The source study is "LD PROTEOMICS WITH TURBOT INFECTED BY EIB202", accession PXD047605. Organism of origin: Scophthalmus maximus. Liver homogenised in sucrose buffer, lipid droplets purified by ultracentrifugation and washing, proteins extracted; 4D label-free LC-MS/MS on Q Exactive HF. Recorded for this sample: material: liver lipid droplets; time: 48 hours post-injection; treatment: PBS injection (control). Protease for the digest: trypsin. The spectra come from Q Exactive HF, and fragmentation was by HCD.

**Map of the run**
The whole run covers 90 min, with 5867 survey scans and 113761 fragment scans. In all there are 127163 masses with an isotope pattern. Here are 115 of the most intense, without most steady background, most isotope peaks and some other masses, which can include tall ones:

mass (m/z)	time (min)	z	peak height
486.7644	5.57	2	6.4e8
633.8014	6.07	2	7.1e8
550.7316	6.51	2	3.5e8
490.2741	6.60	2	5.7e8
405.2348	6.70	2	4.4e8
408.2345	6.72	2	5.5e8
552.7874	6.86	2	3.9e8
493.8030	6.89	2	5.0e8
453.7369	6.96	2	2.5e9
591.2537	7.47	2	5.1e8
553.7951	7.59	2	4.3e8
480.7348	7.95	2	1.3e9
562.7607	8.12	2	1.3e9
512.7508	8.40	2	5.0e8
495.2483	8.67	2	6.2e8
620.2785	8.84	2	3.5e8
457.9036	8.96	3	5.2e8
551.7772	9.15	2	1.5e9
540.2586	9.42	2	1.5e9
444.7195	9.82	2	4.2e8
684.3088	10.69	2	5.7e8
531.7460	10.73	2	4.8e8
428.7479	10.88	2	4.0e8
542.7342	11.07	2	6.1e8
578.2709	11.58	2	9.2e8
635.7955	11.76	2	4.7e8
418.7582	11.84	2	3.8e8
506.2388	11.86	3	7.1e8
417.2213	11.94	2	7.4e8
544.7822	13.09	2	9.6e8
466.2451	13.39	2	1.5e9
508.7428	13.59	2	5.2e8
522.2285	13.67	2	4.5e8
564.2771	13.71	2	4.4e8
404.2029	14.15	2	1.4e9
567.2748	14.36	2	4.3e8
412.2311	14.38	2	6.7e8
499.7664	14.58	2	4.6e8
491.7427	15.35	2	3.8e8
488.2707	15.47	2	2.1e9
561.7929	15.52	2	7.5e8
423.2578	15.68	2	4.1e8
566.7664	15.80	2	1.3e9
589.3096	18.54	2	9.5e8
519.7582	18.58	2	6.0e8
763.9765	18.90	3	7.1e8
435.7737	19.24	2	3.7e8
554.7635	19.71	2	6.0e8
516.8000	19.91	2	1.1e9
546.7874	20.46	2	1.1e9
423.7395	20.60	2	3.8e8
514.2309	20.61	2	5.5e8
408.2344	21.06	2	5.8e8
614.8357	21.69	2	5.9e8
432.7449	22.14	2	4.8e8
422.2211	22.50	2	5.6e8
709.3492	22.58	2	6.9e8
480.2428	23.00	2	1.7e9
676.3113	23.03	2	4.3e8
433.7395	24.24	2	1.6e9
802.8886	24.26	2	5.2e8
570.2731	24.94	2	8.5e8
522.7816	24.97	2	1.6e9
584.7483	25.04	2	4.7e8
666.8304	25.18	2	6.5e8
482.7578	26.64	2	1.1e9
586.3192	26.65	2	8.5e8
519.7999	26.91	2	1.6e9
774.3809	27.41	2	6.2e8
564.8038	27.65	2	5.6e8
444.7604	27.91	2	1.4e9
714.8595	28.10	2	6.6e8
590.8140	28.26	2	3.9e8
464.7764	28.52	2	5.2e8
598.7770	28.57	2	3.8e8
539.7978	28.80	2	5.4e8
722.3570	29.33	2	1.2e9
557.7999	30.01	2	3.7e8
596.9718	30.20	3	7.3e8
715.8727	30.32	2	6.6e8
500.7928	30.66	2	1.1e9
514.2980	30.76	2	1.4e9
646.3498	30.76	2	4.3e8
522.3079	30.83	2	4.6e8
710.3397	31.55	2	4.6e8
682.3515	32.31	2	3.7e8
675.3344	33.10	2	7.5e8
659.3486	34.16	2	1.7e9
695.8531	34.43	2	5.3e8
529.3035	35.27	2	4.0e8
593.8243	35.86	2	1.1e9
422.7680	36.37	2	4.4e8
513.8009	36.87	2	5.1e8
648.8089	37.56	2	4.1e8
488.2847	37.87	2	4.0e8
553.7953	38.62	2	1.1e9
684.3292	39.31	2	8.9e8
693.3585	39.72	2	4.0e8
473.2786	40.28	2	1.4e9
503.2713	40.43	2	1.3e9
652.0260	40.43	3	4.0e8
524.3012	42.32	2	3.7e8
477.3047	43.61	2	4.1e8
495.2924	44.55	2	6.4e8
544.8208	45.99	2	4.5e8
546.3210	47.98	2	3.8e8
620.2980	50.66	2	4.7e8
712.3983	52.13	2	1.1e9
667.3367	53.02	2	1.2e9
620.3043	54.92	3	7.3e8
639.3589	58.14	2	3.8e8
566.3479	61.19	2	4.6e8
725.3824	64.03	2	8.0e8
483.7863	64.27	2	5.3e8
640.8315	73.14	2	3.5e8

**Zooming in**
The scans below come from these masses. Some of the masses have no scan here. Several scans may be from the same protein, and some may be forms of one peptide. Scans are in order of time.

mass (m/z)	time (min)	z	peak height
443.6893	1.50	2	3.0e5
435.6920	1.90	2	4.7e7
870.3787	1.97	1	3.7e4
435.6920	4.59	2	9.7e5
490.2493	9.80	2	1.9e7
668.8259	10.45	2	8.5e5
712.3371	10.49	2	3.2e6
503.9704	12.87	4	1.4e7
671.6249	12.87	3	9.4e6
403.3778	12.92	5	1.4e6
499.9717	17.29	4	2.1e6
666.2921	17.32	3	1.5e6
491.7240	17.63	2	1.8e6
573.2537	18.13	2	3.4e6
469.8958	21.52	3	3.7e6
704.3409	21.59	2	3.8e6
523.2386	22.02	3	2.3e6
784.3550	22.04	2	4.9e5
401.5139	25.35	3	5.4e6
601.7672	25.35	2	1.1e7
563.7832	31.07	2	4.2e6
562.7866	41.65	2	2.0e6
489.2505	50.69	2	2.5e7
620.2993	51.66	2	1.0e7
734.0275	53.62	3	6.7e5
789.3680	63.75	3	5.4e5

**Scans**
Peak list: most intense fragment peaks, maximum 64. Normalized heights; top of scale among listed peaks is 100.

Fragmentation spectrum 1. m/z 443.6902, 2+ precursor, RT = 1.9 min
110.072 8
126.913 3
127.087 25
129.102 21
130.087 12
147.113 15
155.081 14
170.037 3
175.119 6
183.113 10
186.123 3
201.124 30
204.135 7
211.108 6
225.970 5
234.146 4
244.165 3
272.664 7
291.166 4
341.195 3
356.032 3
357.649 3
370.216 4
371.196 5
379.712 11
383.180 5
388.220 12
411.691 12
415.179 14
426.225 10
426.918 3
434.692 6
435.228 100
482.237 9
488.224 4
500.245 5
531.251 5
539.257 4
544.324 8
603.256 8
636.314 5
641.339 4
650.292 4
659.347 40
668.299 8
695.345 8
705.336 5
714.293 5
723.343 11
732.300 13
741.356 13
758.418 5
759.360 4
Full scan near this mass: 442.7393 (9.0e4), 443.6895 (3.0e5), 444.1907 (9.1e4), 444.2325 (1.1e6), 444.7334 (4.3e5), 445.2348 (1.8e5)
Hits:
1. GPEDM[Oxidation]HGK (confident, 99%)
Marked peaks: a2 (127.087), y1-H2O (129.102), y1 (147.113), y7^2 (415.179), b2 (155.081), y6 (732.300), y1-NH3 (130.087), precursor-CH4SO^2 (411.691), y6-CH4SO (668.299), H immonium (110.072), y5 (603.256), y2 (204.135), y6-H2O (714.293), y7-CH4SO^2 (383.180), y4 (488.224), y5-CH4SO (539.257), y2-H2O (186.123), y3 (341.195), y6-H2O^2 (357.649)
Likely co-fragmented peptide: EVDRPGSK/2 at m/z 444.23, with y2 (234.146), y3 (291.166), y4 (388.220), b4 (500.245), y5 (544.324), y6 (659.347), b7 (741.356), y7 (758.418)

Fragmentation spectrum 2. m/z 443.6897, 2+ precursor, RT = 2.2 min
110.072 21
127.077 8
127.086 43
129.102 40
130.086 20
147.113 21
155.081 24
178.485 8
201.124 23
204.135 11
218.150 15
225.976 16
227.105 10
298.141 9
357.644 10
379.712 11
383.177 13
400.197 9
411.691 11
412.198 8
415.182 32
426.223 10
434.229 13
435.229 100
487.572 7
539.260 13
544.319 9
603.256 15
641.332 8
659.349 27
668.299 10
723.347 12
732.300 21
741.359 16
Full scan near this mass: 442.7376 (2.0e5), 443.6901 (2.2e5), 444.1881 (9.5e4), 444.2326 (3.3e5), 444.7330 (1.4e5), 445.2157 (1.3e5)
The same precursor as scan 1 and at about the same time. Shared peaks include scan 1's b2, y1, y2, y5, y6 and y7^2.
Hits:
1. GPEDM[Oxidation]HGK (confident, 99%)
Marked peaks: a2 (127.086), y1-H2O (129.102), y7^2 (415.182), b2 (155.081), y6 (732.300), H immonium (110.072), y1 (147.113), y1-NH3 (130.086), y5 (603.256), y5-CH4SO (539.260), precursor-CH4SO^2 (411.691), y2 (204.135), y6-CH4SO (668.299), y6-H2O^2 (357.644)

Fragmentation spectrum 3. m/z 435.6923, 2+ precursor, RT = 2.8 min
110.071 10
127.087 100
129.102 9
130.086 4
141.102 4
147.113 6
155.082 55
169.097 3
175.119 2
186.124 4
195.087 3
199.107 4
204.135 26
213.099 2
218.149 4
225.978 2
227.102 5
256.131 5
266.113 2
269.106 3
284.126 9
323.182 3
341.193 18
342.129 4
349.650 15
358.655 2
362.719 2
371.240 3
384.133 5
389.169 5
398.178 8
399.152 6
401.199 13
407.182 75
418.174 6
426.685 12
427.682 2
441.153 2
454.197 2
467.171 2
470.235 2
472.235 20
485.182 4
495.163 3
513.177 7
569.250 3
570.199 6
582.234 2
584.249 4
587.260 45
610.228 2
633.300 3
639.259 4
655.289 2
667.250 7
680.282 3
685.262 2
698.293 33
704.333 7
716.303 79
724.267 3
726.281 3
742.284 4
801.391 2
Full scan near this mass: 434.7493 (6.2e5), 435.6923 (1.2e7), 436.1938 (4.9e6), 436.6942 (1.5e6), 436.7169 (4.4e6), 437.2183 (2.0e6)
Compared with scan 2, the neutral mass is about 15.99 Da lighter. Recurring here: scan 2's b2, y1 and y2. Shifted by that mass, divided by the ion's charge: that scan's y5 to 587.260, y6 to 716.303, y7^2 to 407.182.
Hits:
1. GPEDMHGK (confident, 99%)
Marked peaks: a2 (127.087), y6 (716.303), y7^2 (407.182), b2 (155.082), y5 (587.260), y6-H2O (698.293), y2 (204.135), y4 (472.235), y3 (341.193), y6-H2O^2 (349.650), precursor-H2O^2 (426.685), H immonium (110.071), y1-H2O (129.102), b3 (284.126), y7-H2O^2 (398.178), internal EDMH (513.177), b6 (667.250), y1 (147.113), b4 (399.152), a3 (256.131), internal DMH (384.133), internal PE (227.102), internal PE-CO (199.107), a6 (639.259), y1-NH3 (130.086), y2-H2O (186.124), internal PED (342.129), internal MH (269.106), y5-H2O (569.250), y3-H2O (323.182), internal HG (195.087), b7 (724.267), y6^2 (358.655), b3-H2O (266.113), internal DMHG (441.153), internal PEDMH (610.228)

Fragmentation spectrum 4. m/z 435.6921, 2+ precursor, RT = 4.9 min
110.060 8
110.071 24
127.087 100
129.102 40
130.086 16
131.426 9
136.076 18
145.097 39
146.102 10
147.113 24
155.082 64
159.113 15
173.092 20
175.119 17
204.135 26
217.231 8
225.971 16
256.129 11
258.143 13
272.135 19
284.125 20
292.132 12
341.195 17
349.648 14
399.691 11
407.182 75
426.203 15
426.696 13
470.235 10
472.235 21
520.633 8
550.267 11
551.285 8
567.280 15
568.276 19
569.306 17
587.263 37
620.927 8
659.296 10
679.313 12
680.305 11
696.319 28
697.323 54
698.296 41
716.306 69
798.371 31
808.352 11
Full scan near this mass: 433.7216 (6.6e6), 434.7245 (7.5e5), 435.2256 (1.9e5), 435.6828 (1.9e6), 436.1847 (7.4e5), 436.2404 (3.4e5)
Same precursor as scan 3, but 2 min later. Shared peaks include that scan's b3, y1, y2, y3, y4, y5, y6 and y7^2.
Hits:
1. GPEDMHGK (confident, 99%)
Marked peaks: a2 (127.087), y7^2 (407.182), y6 (716.306), b2 (155.082), y6-H2O (698.296), y1-H2O (129.102), y5 (587.263), y2 (204.135), y1 (147.113), H immonium (110.071), y4 (472.235), b3 (284.125), y3 (341.195), y1-NH3 (130.086), y6-H2O^2 (349.648), a3 (256.129)

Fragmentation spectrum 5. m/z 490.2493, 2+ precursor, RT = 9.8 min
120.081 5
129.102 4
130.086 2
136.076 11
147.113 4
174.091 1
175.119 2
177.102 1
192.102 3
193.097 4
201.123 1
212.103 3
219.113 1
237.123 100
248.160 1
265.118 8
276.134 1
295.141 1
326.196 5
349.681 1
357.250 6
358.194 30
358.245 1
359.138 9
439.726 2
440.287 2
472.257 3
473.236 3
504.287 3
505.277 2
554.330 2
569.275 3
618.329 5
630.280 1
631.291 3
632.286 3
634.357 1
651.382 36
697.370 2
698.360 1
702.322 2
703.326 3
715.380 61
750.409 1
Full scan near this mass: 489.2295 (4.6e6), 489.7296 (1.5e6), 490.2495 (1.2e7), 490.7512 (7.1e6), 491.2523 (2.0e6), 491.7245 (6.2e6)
Hits:
1. TYPNM[Oxidation]PLK (confident, 99%)
Marked peaks: a2 (237.123), y6 (715.380), y6-CH4SO (651.382), y6^2 (358.194), Y immonium (136.076), internal PNM[Oxidation] (359.138), b2 (265.118), y3 (357.250), y5 (618.329), y6-CH4SO^2 (326.196), y1-H2O (129.102), y1 (147.113), internal PNM[Oxidation]PL (569.275), y4 (504.287), internal PN (212.103), y5-CH4SO (554.330), y7^2 (439.726), y1-NH3 (130.086), y4-CH4SO (440.287), y6-NH3 (698.360), y6-NH3^2 (349.681)

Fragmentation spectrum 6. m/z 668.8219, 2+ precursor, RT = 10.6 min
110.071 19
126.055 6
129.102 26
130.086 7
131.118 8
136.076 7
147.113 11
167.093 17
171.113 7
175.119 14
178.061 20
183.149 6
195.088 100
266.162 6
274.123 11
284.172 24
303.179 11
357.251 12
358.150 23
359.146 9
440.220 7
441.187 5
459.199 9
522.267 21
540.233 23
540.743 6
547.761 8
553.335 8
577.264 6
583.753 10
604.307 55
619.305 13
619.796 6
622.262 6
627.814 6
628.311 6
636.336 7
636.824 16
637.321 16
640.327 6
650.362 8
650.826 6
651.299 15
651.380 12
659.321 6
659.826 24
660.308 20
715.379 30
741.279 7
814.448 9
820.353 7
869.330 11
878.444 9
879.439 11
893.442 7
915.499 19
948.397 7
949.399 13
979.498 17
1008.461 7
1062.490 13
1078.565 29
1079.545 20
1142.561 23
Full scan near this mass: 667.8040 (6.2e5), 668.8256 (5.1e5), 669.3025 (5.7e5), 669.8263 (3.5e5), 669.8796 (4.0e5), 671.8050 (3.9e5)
Relative to scan 5, this peptide measures about 357.15 Da heavier. The peaks in common include scan 5's y1, y3 and y6. Shifted by that mass: scan 5's b2 to 622.262 (b5 here).
Hits:
1. GHYTYPNM[Oxidation]PLK (probable, 95%)
Marked peaks: b2 (195.088), y6 (715.379), y1-H2O (129.102), precursor-H2O^2 (659.826), b3 (358.150), y9 (1142.561), precursor-NH3^2 (660.308), y8-CH4SO (915.499), H immonium (110.071), a2 (167.093), y8 (979.498), precursor-CH4SO^2 isotope (637.321), precursor-CH4SO^2 (636.824), y3 (357.251), y6-CH4SO (651.380), y1 (147.113), y7-CH4SO (814.448), y7 (878.444), b4 (459.199), y1-NH3 (130.086), Y immonium (136.076), b5 (622.262), b4-H2O (441.187)

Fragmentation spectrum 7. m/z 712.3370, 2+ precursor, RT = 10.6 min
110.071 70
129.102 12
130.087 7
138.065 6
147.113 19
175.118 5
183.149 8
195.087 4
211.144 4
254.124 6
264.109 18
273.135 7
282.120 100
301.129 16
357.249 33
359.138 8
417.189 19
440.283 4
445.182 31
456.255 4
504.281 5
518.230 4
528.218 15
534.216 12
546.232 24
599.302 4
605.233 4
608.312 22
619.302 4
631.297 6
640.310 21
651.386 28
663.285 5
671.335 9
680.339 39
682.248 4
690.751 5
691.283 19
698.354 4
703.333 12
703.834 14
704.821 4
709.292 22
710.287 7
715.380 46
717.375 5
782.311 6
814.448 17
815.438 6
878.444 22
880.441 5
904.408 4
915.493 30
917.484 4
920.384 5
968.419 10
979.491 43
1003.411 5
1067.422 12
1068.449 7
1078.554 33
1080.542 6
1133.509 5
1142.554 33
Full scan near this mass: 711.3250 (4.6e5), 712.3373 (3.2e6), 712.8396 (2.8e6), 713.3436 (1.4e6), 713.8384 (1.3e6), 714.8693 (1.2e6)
Relative to scan 6, this peptide measures about 87.03 Da heavier. Shared peaks include scan 6's y1, y3, y6, y7, y8 and y9. Moved by the same mass: scan 6's b2 to 282.120 (b3 here), b3 to 445.182 (b4 here), b4 to 546.232 (b5 here), b5 to 709.292 (b6 here).
Hits:
1. SGHYTYPNM[Oxidation]PLK (confident, 99%)
Marked peaks: b3 (282.120), H immonium (110.071), y6 (715.380), y8 (979.491), precursor-CH4SO^2 (680.339), y9-CH4SO (1078.554), y9 (1142.554), y3 (357.249), b4 (445.182), y8-CH4SO (915.493), y6-CH4SO (651.386), b5 (546.232), y10-CH4SO^2 (608.312), b6 (709.292), y7 (878.444), y10^2 (640.310), y1 (147.113), b6-H2O (691.283), a4 (417.189), b3-H2O (264.109), y7-CH4SO (814.448), internal HY (301.129), b5-H2O (528.218), precursor-H2O^2 isotope (703.834), b9 (1067.422), precursor-H2O^2 (703.333), y1-H2O (129.102), b9^2 (534.216), internal PNM[Oxidation] (359.138), internal PL-CO (183.149), y1-NH3 (130.087), internal HY-CO (273.135), a3 (254.124), b8 (920.384), y4 (504.281), y6-NH3 (698.354), y4-CH4SO (440.283), internal PL (211.144), internal GH (195.087)

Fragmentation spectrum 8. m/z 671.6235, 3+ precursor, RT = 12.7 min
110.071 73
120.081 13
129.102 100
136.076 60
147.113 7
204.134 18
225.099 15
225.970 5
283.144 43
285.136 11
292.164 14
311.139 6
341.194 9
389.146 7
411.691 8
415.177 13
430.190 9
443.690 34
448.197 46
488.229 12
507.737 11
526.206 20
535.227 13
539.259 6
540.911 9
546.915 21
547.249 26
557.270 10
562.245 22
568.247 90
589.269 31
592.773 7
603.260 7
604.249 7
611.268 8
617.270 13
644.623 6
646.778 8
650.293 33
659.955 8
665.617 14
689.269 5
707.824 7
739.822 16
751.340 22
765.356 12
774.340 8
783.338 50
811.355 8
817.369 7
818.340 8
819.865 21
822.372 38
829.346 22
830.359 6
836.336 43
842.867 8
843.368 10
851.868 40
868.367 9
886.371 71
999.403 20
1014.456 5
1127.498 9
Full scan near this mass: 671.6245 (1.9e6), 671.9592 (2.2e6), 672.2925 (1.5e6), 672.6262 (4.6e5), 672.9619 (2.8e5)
Compared with scan 1, this peptide measures about 1126.48 Da heavier. Recurring here: that scan's y1, y2, y3, y4, y5 and y7^2.
Hits:
1. YFHSWDYKGPEDM[Oxidation]HGK (confident, 99%)
Marked peaks: y1-H2O (129.102), y14^3 (568.247), H immonium (110.071), y8 (886.371), Y immonium (136.076), y13^2 (783.338), b3 (448.197), a2 (283.144), b6 (836.336), y14^2 (851.868), y8-CH4SO (822.372), y8^2 (443.690), precursor-CH4SO^3 (650.293), y10^2 (589.269), y13-CH4SO^2 (751.340), y7 (829.346), y14-CH4SO^2 (819.865), b7 (999.403), internal HSWD (526.206), y2 (204.134), y12^2 (739.822), internal HS (225.099), internal YK (292.164), precursor-H2O^3 (665.617), y7^2 (415.177), b4 (535.227), F immonium (120.081), y15^3 (617.270), y7-CH4SO (765.356), y4 (488.229), internal FH (285.136), y9^2 (507.737), y10-CH4SO^2 (557.270), y14-H2O^2 isotope (843.368), b3-H2O (430.190), y3 (341.194), y8-H2O (868.367), b8 (1127.498), y14-H2O^2 (842.867), y11^2 (646.778), y13-H2O^2 (774.340), y8-CH4SO^2 (411.691), y5 (603.260), y1 (147.113), internal SWD (389.146), y12-CH4SO^2 (707.824), b2 (311.139), y5-CH4SO (539.259)

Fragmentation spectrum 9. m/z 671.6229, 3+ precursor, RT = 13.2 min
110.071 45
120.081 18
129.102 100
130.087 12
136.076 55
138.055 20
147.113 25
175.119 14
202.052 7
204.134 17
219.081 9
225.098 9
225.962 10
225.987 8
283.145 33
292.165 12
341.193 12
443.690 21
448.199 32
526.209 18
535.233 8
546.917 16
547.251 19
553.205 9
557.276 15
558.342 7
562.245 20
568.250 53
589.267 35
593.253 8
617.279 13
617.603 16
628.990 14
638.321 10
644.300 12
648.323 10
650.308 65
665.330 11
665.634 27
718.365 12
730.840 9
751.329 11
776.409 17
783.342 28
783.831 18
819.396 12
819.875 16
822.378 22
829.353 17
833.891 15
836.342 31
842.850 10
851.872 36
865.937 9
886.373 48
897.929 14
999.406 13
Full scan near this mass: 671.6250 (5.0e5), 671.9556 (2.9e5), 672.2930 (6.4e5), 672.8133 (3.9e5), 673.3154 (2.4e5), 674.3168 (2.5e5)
The same precursor as scan 8 and at about the same time. The peaks in common include scan 8's y3, y7, y8, y8^2, y10^2, y13^2, y14^2 and y14^3.
Hits:
1. YFHSWDYKGPEDM[Oxidation]HGK (confident, 99%)
Marked peaks: y1-H2O (129.102), Y immonium (136.076), y14^3 (568.250), y8 (886.373), H immonium (110.071), y14^2 (851.872), y10^2 (589.267), a2 (283.145), b3 (448.199), b6 (836.342), y13^2 (783.342), y1 (147.113), y8-CH4SO (822.378), y8^2 (443.690), internal HSWD (526.209), F immonium (120.081), y7 (829.353), y2 (204.134), y14-CH4SO^2 (819.875), b7 (999.406), y3 (341.193), y1-NH3 (130.087), internal YK (292.165), internal HS (225.098), b4 (535.233)

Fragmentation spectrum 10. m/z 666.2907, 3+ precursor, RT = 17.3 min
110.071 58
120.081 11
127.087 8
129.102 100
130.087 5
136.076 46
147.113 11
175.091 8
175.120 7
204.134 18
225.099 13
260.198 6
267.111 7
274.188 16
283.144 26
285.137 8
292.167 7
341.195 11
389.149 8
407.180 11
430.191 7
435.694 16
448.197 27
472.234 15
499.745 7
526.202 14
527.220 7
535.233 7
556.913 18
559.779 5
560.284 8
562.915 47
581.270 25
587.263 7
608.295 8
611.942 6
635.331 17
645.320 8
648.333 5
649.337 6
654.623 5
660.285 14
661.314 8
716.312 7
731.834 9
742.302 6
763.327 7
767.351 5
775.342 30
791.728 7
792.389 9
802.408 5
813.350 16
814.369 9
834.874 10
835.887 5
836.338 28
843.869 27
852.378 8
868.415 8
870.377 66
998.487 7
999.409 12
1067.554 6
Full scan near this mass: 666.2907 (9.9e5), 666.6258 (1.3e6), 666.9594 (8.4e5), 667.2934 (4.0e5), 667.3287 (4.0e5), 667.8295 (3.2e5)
Compared with scan 9, the neutral mass is about 16.00 Da lighter. The peaks in common include that scan's b3, b4, b6, b7, y1, y2 and y3. Moved by the same mass, divided by the ion's charge: scan 9's y7 to 813.350, y8 to 870.377, y8^2 to 435.694, y10^2 to 581.270, y13^2 to 775.342.
Hits:
1. YFHSWDYKGPEDMHGK (confident, 99%)
Marked peaks: y1-H2O (129.102), y8 (870.377), H immonium (110.071), y14^3 (562.915), Y immonium (136.076), y13^2 (775.342), b6 (836.338), y14^2 (843.869), b3 (448.197), a2 (283.144), y10^2 (581.270), y2 (204.134), y7 (813.350), y8^2 (435.694), y4 (472.234), precursor-H2O^3 (660.285), internal HS (225.099), b7 (999.409), y1 (147.113), F immonium (120.081), y3 (341.195), y7^2 (407.180), y14-H2O^2 (834.874), y12^2 (731.834), internal FH (285.137), internal SWD (389.149), y8-H2O (852.378), y6 (716.312), y9^2 (499.745), b3-H2O (430.191), b4 (535.233), internal YK (292.167), y9 (998.487), b12^2 (763.327), y5 (587.263), y15^3 (611.942), y1-NH3 (130.087)

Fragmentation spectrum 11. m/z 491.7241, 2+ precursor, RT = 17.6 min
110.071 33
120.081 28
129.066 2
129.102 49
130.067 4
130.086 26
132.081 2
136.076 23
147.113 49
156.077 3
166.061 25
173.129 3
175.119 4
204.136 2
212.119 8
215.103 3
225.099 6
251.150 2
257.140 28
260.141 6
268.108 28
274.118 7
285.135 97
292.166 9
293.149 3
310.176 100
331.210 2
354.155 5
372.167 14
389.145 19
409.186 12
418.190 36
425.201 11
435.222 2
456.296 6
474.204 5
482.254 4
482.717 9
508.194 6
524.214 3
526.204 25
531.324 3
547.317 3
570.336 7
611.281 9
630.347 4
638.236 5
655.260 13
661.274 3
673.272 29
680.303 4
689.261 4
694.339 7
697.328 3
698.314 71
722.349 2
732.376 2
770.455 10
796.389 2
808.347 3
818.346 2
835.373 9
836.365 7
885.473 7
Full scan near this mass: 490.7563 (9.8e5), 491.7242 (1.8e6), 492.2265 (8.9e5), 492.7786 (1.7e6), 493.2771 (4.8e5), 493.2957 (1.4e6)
Hits:
1. FHSWDYK (confident, 99%)
Marked peaks: y2 (310.176), b2 (285.135), y5 (698.314), y1 (147.113), y1-H2O (129.102), y6^2 (418.190), H immonium (110.071), b5 (673.272), a2 (257.140), F immonium (120.081), y1-NH3 (130.086), internal HSWD (526.204), Y immonium (136.076), internal SWD (389.145), b3 (372.167), b5-H2O (655.260), y6-H2O^2 (409.186), y3 (425.201), precursor-H2O^2 (482.717), y4 (611.281), y6 (835.373), y2-H2O (292.166), internal SW (274.118), internal HS (225.099), b3-H2O (354.155), y5-H2O (680.303), y2-NH3 (293.149), y6-NH3 (818.346)

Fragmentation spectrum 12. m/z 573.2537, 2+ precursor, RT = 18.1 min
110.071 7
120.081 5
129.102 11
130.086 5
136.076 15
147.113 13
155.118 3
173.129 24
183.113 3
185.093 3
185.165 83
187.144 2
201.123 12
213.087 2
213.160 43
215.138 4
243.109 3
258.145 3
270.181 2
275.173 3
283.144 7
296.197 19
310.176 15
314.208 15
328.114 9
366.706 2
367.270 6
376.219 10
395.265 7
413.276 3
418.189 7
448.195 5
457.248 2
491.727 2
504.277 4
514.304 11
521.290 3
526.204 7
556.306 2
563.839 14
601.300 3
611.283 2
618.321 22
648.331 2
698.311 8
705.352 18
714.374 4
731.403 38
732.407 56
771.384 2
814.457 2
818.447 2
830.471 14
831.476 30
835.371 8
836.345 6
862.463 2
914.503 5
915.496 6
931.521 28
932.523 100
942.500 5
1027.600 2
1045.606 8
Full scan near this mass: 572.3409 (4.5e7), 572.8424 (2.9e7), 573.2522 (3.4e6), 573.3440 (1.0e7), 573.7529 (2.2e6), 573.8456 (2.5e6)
Relative to scan 11, this peptide measures about 163.06 Da heavier. Recurring here: that scan's y1, y2, y4, y5, y6 and y6^2. Moved by the same mass: that scan's b2 to 448.195 (b3 here), b5 to 836.345 (b6 here).
Hits:
1. YFHSWDYK (probable, 90%)
Marked peaks: Y immonium (136.076), y2 (310.176), y1 (147.113), y1-H2O (129.102), y6 (835.371), y5 (698.311), y6^2 (418.189), a2 (283.144), H immonium (110.071), b6 (836.345), F immonium (120.081), y1-NH3 (130.086), b3 (448.195), y7^2 (491.727), y4 (611.283)
Likely co-fragmented peptide: VLTVINQTQK/2 at m/z 572.34, with b2 (213.160), y2 (275.173), b3 (314.208), y3 (376.219), b4 (413.276), y4 (504.277), y5 (618.321), y6 (731.403), y7 (830.471), y8 (931.521)

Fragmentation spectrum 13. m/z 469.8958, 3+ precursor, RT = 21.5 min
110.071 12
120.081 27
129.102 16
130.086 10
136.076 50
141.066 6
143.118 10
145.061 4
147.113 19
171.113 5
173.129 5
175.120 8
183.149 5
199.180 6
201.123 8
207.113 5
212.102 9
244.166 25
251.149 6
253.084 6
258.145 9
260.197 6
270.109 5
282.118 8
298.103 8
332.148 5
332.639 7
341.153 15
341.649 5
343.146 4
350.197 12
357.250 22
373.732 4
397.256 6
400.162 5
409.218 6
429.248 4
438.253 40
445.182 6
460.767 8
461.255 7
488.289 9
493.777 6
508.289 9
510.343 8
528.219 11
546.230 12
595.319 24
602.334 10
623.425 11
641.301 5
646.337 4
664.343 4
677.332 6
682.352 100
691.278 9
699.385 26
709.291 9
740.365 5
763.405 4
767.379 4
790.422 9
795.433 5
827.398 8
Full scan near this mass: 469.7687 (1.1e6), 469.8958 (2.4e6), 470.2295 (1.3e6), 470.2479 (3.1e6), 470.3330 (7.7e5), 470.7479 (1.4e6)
Compared with scan 7, this peptide measures about 15.99 Da lighter. Recurring here: scan 7's b3, b4, b5, b6, y1 and y3. Moved by the same mass: scan 7's y4 to 488.289, y6 to 699.385.
Hits:
1. SGHYTYPNMPLK (confident, 99%)
Marked peaks: y6-NH3 (682.352), Y immonium (136.076), y6 (699.385), y3 (357.250), y1 (147.113), y1-H2O (129.102), H immonium (110.071), y6^2 (350.197), b5 (546.230), b5-H2O (528.219), y1-NH3 (130.086), y5 (602.334), y4 (488.289), b6 (709.291), internal PN (212.102), b6-H2O (691.278), b3 (282.118), b4 (445.182), y2 (260.197), b2 (145.061), internal PNM (343.146)

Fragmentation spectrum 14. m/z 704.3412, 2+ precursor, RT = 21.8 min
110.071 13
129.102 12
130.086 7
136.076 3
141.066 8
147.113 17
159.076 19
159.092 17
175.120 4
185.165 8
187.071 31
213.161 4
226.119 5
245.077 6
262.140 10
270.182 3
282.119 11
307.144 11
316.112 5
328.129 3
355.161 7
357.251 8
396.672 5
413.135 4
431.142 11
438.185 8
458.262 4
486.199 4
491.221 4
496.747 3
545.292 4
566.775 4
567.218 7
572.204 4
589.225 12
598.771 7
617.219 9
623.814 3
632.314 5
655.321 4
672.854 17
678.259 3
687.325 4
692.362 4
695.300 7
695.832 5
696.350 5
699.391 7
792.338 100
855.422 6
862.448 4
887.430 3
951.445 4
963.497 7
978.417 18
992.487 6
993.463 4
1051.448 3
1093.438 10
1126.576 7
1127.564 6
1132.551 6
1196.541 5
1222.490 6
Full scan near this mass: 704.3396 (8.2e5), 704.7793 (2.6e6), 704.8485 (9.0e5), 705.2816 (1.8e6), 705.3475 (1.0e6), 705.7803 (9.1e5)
The same neutral mass as scan 13, in a different charge state and at about the same time. Recurring here: that scan's b3, y1, y3 and y6.
Hits:
1. SGHYTYPNMPLK (confident, 99%)
Marked peaks: y1 (147.113), H immonium (110.071), y1-H2O (129.102), b3 (282.119), y3 (357.251), y1-NH3 (130.086), y9 (1126.576), y8 (963.497), y6 (699.391), y10^2 (632.314), precursor-NH3^2 (695.832), y7 (862.448), Y immonium (136.076), b9 (1051.448)

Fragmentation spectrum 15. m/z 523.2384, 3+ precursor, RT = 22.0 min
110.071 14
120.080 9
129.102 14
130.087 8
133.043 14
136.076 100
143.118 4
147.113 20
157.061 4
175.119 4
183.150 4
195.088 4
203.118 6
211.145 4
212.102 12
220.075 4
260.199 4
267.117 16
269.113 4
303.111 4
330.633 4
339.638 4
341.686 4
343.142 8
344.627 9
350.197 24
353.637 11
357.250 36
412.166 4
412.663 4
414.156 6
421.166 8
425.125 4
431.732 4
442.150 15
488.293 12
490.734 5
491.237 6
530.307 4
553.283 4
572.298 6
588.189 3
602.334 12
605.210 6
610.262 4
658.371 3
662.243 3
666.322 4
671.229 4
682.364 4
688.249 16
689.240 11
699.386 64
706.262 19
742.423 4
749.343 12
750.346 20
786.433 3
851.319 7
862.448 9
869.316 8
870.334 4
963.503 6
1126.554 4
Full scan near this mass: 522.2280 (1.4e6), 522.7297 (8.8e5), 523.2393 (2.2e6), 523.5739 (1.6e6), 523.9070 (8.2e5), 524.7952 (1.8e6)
Compared with scan 14, this peptide measures about 160.03 Da heavier. The peaks in common include scan 14's y1, y3, y6, y7, y8 and y9. Shifted by that mass: that scan's b3 to 442.150 (b4 here).
Hits:
1. C[Carbamidomethyl]SGHYTYPNMPLK (confident, 99%)
Marked peaks: Y immonium (136.076), y6 (699.386), y3 (357.250), y6^2 (350.197), y1 (147.113), b6 (706.262), b6-H2O (688.249), b4 (442.150), y1-H2O (129.102), H immonium (110.071), a1 (133.043), y4 (488.293), internal PN (212.102), y5 (602.334), b6^2 (353.637), b6-H2O^2 (344.627), y7 (862.448), y1-NH3 (130.087), internal PNM (343.142), b7 (869.316), b7-H2O (851.319), b5 (605.210), y8 (963.503), a4 (414.156), internal PL (211.145), y6-NH3^2 (341.686), y6-NH3 (682.364), y2 (260.199), internal GH (195.088), internal PNMPL (553.283), b5^2 (303.111), internal PL-CO (183.150), a2 (220.075), y7^2 (431.732), y9 (1126.554)

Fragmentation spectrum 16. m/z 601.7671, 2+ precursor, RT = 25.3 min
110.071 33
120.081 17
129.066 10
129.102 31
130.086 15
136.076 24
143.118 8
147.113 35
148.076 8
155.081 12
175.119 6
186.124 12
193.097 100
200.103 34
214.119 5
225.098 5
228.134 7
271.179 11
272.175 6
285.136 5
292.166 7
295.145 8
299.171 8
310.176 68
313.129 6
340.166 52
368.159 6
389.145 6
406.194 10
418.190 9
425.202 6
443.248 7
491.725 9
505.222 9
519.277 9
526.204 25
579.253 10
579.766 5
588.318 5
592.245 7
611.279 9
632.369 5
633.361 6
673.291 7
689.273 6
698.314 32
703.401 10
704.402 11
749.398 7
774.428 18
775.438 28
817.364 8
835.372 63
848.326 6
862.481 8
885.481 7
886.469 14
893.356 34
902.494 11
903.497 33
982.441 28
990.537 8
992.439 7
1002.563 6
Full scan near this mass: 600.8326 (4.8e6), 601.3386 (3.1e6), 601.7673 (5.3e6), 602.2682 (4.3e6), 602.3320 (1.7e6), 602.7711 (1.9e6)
Against scan 12, the neutral mass is about 57.03 Da heavier. Shared peaks include that scan's y1, y2, y4, y5, y6, y6^2 and y7^2. Shifted by that mass: scan 12's b3 to 505.222, b6 to 893.356.
Hits:
1. [Carbamidomethyl]-YFHSWDYK (probable, 85%)
Marked peaks: a1 (193.097), y2 (310.176), y6 (835.372), a2 (340.166), y1 (147.113), b6 (893.356), H immonium (110.071), y5 (698.314), y1-H2O (129.102), y7 (982.441), internal HSWD (526.204), Y immonium (136.076), F immonium (120.081), y1-NH3 (130.086), b3 (505.222), y4 (611.279), y6^2 (418.190), y7^2 (491.725), y6-H2O (817.364), b4 (592.245), y2-H2O (292.166), b2 (368.159), y3 (425.202), internal SWD (389.145), internal HS (225.098), internal FH (285.136)

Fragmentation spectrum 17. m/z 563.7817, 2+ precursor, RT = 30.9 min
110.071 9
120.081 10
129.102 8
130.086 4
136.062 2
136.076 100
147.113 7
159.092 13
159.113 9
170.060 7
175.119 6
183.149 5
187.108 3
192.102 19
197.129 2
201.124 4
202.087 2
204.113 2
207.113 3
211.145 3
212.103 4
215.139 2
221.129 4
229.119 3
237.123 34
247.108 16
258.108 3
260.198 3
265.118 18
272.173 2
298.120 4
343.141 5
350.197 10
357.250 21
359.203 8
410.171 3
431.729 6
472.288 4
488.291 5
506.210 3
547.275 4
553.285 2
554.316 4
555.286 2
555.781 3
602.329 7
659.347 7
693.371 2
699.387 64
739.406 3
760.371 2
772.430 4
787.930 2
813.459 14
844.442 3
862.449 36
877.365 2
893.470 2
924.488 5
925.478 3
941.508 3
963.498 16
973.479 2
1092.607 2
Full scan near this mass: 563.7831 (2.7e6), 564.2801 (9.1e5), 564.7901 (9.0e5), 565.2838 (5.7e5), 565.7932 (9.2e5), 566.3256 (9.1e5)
Relative to scan 13, this peptide measures about 281.12 Da lighter. Shared peaks include scan 13's y1, y2, y3, y4, y5, y6 and y6^2. Shifted by that mass: that scan's b5 to 265.118 (b2 here).
Hits:
1. YTYPNMPLK (confident, 99%)
Marked peaks: Y immonium (136.076), y6 (699.387), y7 (862.449), a2 (237.123), y3 (357.250), b2 (265.118), b2-H2O (247.108), y8 (963.498), y6^2 (350.197), y1-H2O (129.102), y1 (147.113), y5 (602.329), y7^2 (431.729), internal PL-CO (183.149), internal PNM (343.141), y4 (488.291), internal PN (212.103), y1-NH3 (130.086), b3-H2O (410.171), y2 (260.198), internal YPNM (506.210), internal PL (211.145)

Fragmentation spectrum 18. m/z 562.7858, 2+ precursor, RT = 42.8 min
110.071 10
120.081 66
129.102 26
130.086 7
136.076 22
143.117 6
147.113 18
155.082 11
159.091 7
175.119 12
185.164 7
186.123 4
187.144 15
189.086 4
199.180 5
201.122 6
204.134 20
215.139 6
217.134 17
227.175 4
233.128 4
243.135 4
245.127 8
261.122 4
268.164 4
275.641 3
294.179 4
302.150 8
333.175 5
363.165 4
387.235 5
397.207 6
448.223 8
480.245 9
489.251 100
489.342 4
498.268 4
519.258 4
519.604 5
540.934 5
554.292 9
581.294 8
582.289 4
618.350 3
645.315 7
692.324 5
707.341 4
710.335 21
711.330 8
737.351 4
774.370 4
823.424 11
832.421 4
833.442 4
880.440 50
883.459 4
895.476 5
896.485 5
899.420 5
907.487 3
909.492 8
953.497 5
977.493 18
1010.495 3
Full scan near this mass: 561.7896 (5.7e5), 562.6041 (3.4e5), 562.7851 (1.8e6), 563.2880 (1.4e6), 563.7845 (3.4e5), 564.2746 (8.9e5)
Hits:
1. FPGIETFEGK (confident, 99%)
Marked peaks: y9^2 (489.251), F immonium (120.081), y8 (880.440), y1-H2O (129.102), y6 (710.335), y2 (204.134), y1 (147.113), y9 (977.493), a2 (217.134), internal PG (155.082), y7 (823.424), y4 (480.245), y5 (581.294), b3 (302.150), b2 (245.127), y1-NH3 (130.086), internal IE-CO (215.139), internal PGIE (397.207), y3 (333.175), y6-H2O (692.324), y2-H2O (186.123), internal PGI (268.164), internal IE (243.135)

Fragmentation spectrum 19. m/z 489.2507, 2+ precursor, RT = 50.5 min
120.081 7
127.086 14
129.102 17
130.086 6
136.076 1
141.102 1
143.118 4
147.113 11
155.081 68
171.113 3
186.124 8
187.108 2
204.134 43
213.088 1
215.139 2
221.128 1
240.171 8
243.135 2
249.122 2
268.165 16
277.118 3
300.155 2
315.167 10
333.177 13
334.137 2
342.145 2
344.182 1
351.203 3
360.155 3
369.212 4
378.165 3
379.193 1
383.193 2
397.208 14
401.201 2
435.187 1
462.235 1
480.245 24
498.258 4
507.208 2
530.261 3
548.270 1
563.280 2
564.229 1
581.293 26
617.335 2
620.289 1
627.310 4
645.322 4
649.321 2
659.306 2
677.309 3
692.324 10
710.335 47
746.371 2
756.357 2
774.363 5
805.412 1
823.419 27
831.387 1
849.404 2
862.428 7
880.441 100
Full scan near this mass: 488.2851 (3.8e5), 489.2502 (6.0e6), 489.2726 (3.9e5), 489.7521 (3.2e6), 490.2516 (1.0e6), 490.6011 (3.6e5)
Against scan 18, this peptide measures about 147.07 Da lighter. Shared peaks include scan 18's y1, y2, y3, y4, y5, y6, y7 and y8. Moved by the same mass: scan 18's b3 to 155.081 (b2 here).
Hits:
1. PGIETFEGK (confident, 99%)
Marked peaks: y8 (880.441), b2 (155.081), y6 (710.335), y2 (204.134), y7 (823.419), y5 (581.293), y4 (480.245), y1-H2O (129.102), b3 (268.165), b4 (397.208), a2 (127.086), y3 (333.177), y1 (147.113), y3-H2O (315.167), y6-H2O (692.324), y2-H2O (186.124), a3 (240.171), F immonium (120.081), y8-H2O (862.428), y1-NH3 (130.086), b7 (774.363), b5 (498.258), internal GI-CO (143.118), a4 (369.212), b6 (645.322), b6-H2O (627.310), internal ETF-H2O (360.155), internal ETF (378.165), internal GI (171.113), internal FE (277.118), y2-NH3 (187.108), internal TF (249.122), internal ETFE (507.208), internal IE (243.135), internal GIET (401.201), y5-H2O (563.280), b7-H2O (756.357), internal GIE (300.155), internal FEG (334.137), internal IE-CO (215.139), a7 (746.371), internal IET (344.182), b8 (831.387), internal TF-CO (221.128), b4-H2O (379.193), y7-H2O (805.412), y4-H2O (462.235), internal TFEG (435.187)

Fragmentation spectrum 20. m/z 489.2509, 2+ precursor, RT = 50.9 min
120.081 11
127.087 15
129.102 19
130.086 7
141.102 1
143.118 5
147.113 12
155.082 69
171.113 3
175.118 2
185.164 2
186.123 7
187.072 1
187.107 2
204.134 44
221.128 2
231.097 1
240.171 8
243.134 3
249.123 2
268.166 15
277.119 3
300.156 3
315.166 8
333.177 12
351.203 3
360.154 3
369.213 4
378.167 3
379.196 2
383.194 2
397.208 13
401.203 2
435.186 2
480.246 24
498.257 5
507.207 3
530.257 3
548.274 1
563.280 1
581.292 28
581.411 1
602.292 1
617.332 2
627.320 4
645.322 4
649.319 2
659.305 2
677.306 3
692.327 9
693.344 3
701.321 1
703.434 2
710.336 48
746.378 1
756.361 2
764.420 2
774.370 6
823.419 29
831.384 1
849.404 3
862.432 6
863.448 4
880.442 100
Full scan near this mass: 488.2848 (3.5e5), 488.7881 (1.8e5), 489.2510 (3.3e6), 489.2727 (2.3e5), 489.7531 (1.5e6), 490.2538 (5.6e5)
Same precursor as scan 19 and at about the same time. Shared peaks include scan 19's y1, y2, y3, y4, y5, y6, y7 and y8.
Hits:
1. PGIETFEGK (confident, 99%)
Marked peaks: y8 (880.442), b2 (155.082), y6 (710.336), y2 (204.134), y7 (823.419), y5 (581.292), y4 (480.246), y1-H2O (129.102), b3 (268.166), a2 (127.087), b4 (397.208), y3 (333.177), y1 (147.113), F immonium (120.081), y6-H2O (692.327), y3-H2O (315.166), a3 (240.171), y2-H2O (186.123), y1-NH3 (130.086), b7 (774.370), y8-H2O (862.432), internal GI-CO (143.118), b5 (498.257), a4 (369.213), b6 (645.322), internal ETF (378.167), internal GI (171.113), internal FE (277.119), internal IE (243.134), internal ETF-H2O (360.154), internal ETFE (507.207), internal GIE (300.156), internal GIET (401.203), y2-NH3 (187.107), internal TF (249.123), b7-H2O (756.361), internal TFEG (435.186), a6 (617.332), internal TF-CO (221.128), b4-H2O (379.196), y5-H2O (563.280), b8 (831.384), internal ET (231.097), internal EG (187.072)

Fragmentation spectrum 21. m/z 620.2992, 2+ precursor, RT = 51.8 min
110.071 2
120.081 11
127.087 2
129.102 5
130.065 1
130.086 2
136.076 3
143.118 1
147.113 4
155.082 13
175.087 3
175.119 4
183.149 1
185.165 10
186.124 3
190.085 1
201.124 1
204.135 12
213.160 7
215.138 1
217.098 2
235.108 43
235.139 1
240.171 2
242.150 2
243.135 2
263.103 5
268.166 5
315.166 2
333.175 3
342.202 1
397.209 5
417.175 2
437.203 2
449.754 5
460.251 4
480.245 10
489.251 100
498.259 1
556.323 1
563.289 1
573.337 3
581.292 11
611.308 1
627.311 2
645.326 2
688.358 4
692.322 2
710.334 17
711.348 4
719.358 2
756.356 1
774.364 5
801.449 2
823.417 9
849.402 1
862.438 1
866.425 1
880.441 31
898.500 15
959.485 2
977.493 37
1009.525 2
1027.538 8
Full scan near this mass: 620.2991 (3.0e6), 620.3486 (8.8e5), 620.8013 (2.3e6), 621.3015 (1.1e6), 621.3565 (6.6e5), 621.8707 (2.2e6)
Compared with scan 18, the neutral mass is about 115.03 Da heavier. Recurring here: that scan's y3, y4, y5, y6, y7, y8, y9 and y9^2. Moved by the same mass: that scan's b3 to 417.175 (b4 here).
Hits:
1. DFPGIETFEGK (confident, 99%)
Marked peaks: y9^2 (489.251), a2 (235.108), y9 (977.493), y8 (880.441), y6 (710.334), internal PG (155.082), y2 (204.135), F immonium (120.081), y5 (581.292), y4 (480.245), y7 (823.417), b2 (263.103), internal PGI (268.166), y1-H2O (129.102), internal PGIE (397.209), y1 (147.113), y3 (333.175), y2-H2O (186.124), internal PG-CO (127.087), y6-H2O (692.322), internal PGIETF (645.326), y9-H2O (959.485), y1-NH3 (130.086), y3-H2O (315.166), internal IE (243.135), b4 (417.175), y8-H2O (862.438), internal PGIET (498.259), internal IE-CO (215.138)
Likely co-fragmented peptide: VIEPLDIGIDR/2 at m/z 620.35, with y1 (175.119), b2 (213.160), b3 (342.202), y4 (460.251), y5 (573.337), y6 (688.358), y7 (801.449), y8 (898.500), y9 (1027.538)

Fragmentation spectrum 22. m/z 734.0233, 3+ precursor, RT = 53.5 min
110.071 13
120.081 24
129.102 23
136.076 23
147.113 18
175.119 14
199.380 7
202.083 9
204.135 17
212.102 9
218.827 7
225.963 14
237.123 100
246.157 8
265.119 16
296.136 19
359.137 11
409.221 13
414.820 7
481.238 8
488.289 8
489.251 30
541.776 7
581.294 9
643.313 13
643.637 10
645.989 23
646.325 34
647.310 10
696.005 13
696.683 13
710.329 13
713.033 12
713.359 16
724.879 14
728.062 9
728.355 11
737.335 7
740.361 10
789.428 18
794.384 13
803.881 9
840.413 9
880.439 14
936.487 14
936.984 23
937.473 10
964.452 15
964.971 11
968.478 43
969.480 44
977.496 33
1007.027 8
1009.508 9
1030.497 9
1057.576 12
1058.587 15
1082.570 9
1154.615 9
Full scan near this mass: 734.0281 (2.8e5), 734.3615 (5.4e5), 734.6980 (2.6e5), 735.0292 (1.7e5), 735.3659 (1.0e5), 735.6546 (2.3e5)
Against scan 5, the neutral mass is about 1220.56 Da heavier. Recurring here: that scan's b2 and y1. Shifted by that mass, divided by the ion's charge: that scan's y6^2 to 968.478 (y17^2 here).
Hits:
1. TYPNM[Oxidation]PLKDFPGIETFEGK (probable, 95%)
Marked peaks: a2 (237.123), y17^2 (968.478), y17^3 isotope (646.325), y9 (977.496), y9^2 (489.251), F immonium (120.081), y17-CH4SO^2 isotope (936.984), y1-H2O (129.102), y17^3 (645.989), Y immonium (136.076), y1 (147.113), y14^2 (789.428), y2 (204.135), b2 (265.119), y8 (880.439), y17-CH4SO^2 (936.487), y6 (710.329), precursor-NH3^3 (728.355), internal PNM[Oxidation] (359.137), y5 (581.294), b8^2 (481.238)

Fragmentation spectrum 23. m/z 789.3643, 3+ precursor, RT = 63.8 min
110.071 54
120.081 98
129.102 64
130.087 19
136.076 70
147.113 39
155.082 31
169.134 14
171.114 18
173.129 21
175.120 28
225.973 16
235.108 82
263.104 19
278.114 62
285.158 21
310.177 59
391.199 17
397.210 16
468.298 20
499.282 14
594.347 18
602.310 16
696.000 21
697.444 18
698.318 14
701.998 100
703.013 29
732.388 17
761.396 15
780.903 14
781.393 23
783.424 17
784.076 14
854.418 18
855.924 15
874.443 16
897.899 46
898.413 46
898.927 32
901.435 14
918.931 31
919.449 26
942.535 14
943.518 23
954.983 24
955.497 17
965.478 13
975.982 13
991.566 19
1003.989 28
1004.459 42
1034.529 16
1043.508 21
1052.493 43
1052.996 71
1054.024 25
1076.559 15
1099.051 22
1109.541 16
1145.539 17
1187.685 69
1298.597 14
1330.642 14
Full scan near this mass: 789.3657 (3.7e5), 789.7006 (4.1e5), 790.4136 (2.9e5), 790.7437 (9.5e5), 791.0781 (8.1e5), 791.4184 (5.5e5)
Relative to scan 21, the neutral mass is about 1126.49 Da heavier. Recurring here: that scan's b2 and y1. Moved by the same mass, divided by the ion's charge: that scan's y2 to 1330.642 (y10 here), y9^2 to 1052.493 (y17^2 here).
Hits:
1. DFPGIETFEGKYFHSWDYK (probable, 90%)
Marked peaks: y17^3 (701.998), F immonium (120.081), a2 (235.108), y17^2 isotope (1052.996), Y immonium (136.076), y1-H2O (129.102), y2 (310.177), H immonium (110.071), y17^2 (1052.493), y1 (147.113), y14^2 (918.931), y17-H2O^2 (1043.508), y1-NH3 (130.087), b2 (263.104), internal PGIE (397.210), y10 (1330.642), y5 (698.318)

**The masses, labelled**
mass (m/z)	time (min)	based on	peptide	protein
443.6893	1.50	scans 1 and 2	GPEDM[Oxidation]HGK	Flavin-containing monooxygenase (A0A2U9C3Z0)
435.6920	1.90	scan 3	GPEDMHGK	Flavin-containing monooxygenase (A0A2U9C3Z0)
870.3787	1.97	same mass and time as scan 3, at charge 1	GPEDMHGK	Flavin-containing monooxygenase (A0A2U9C3Z0)
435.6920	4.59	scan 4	GPEDMHGK	Flavin-containing monooxygenase (A0A2U9C3Z0)
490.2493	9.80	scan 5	TYPNM[Oxidation]PLK	Flavin-containing monooxygenase (A0A2U9C3Z0)
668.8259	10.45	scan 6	GHYTYPNM[Oxidation]PLK	Flavin-containing monooxygenase (A0A2U9C3Z0)
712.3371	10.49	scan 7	SGHYTYPNM[Oxidation]PLK	Flavin-containing monooxygenase (A0A2U9C3Z0)
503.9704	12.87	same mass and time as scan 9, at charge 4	YFHSWDYKGPEDM[Oxidation]HGK	Flavin-containing monooxygenase (A0A2U9C3Z0)
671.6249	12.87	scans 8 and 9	YFHSWDYKGPEDM[Oxidation]HGK	Flavin-containing monooxygenase (A0A2U9C3Z0)
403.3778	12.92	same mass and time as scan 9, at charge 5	YFHSWDYKGPEDM[Oxidation]HGK	Flavin-containing monooxygenase (A0A2U9C3Z0)
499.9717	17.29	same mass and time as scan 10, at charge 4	YFHSWDYKGPEDMHGK	Flavin-containing monooxygenase (A0A2U9C3Z0)
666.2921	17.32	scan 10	YFHSWDYKGPEDMHGK	Flavin-containing monooxygenase (A0A2U9C3Z0)
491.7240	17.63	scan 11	FHSWDYK	Flavin-containing monooxygenase (A0A2U9C3Z0)
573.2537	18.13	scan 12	YFHSWDYK	Flavin-containing monooxygenase (A0A2U9C3Z0)
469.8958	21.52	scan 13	SGHYTYPNMPLK	Flavin-containing monooxygenase (A0A2U9C3Z0)
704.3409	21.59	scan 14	SGHYTYPNMPLK	Flavin-containing monooxygenase (A0A2U9C3Z0)
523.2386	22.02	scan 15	C[Carbamidomethyl]SGHYTYPNMPLK	Flavin-containing monooxygenase (A0A2U9C3Z0)
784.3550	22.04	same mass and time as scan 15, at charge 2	C[Carbamidomethyl]SGHYTYPNMPLK	Flavin-containing monooxygenase (A0A2U9C3Z0)
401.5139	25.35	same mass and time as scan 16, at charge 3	[Carbamidomethyl]-YFHSWDYK	Flavin-containing monooxygenase (A0A2U9C3Z0)
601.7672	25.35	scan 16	[Carbamidomethyl]-YFHSWDYK	Flavin-containing monooxygenase (A0A2U9C3Z0)
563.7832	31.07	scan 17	YTYPNMPLK	Flavin-containing monooxygenase (A0A2U9C3Z0)
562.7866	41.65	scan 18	FPGIETFEGK	Flavin-containing monooxygenase (A0A2U9C3Z0)
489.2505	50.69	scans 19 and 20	PGIETFEGK	Flavin-containing monooxygenase (A0A2U9C3Z0)
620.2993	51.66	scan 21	DFPGIETFEGK	Flavin-containing monooxygenase (A0A2U9C3Z0)
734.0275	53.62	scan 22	TYPNM[Oxidation]PLKDFPGIETFEGK	Flavin-containing monooxygenase (A0A2U9C3Z0)
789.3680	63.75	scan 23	DFPGIETFEGKYFHSWDYK	Flavin-containing monooxygenase (A0A2U9C3Z0)

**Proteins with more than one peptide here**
- Scans 1, 2, 3, 4, 5, 6, 7, 8, 9, 10, 11, 12, 13, 14, 15, 16, 17, 18, 19, 20, 21, 22 and 23: 14 peptides of Flavin-containing monooxygenase (SMAX5B_017607, A0A2U9C3Z0). These scans cover residues 434-473 of its 840 residues.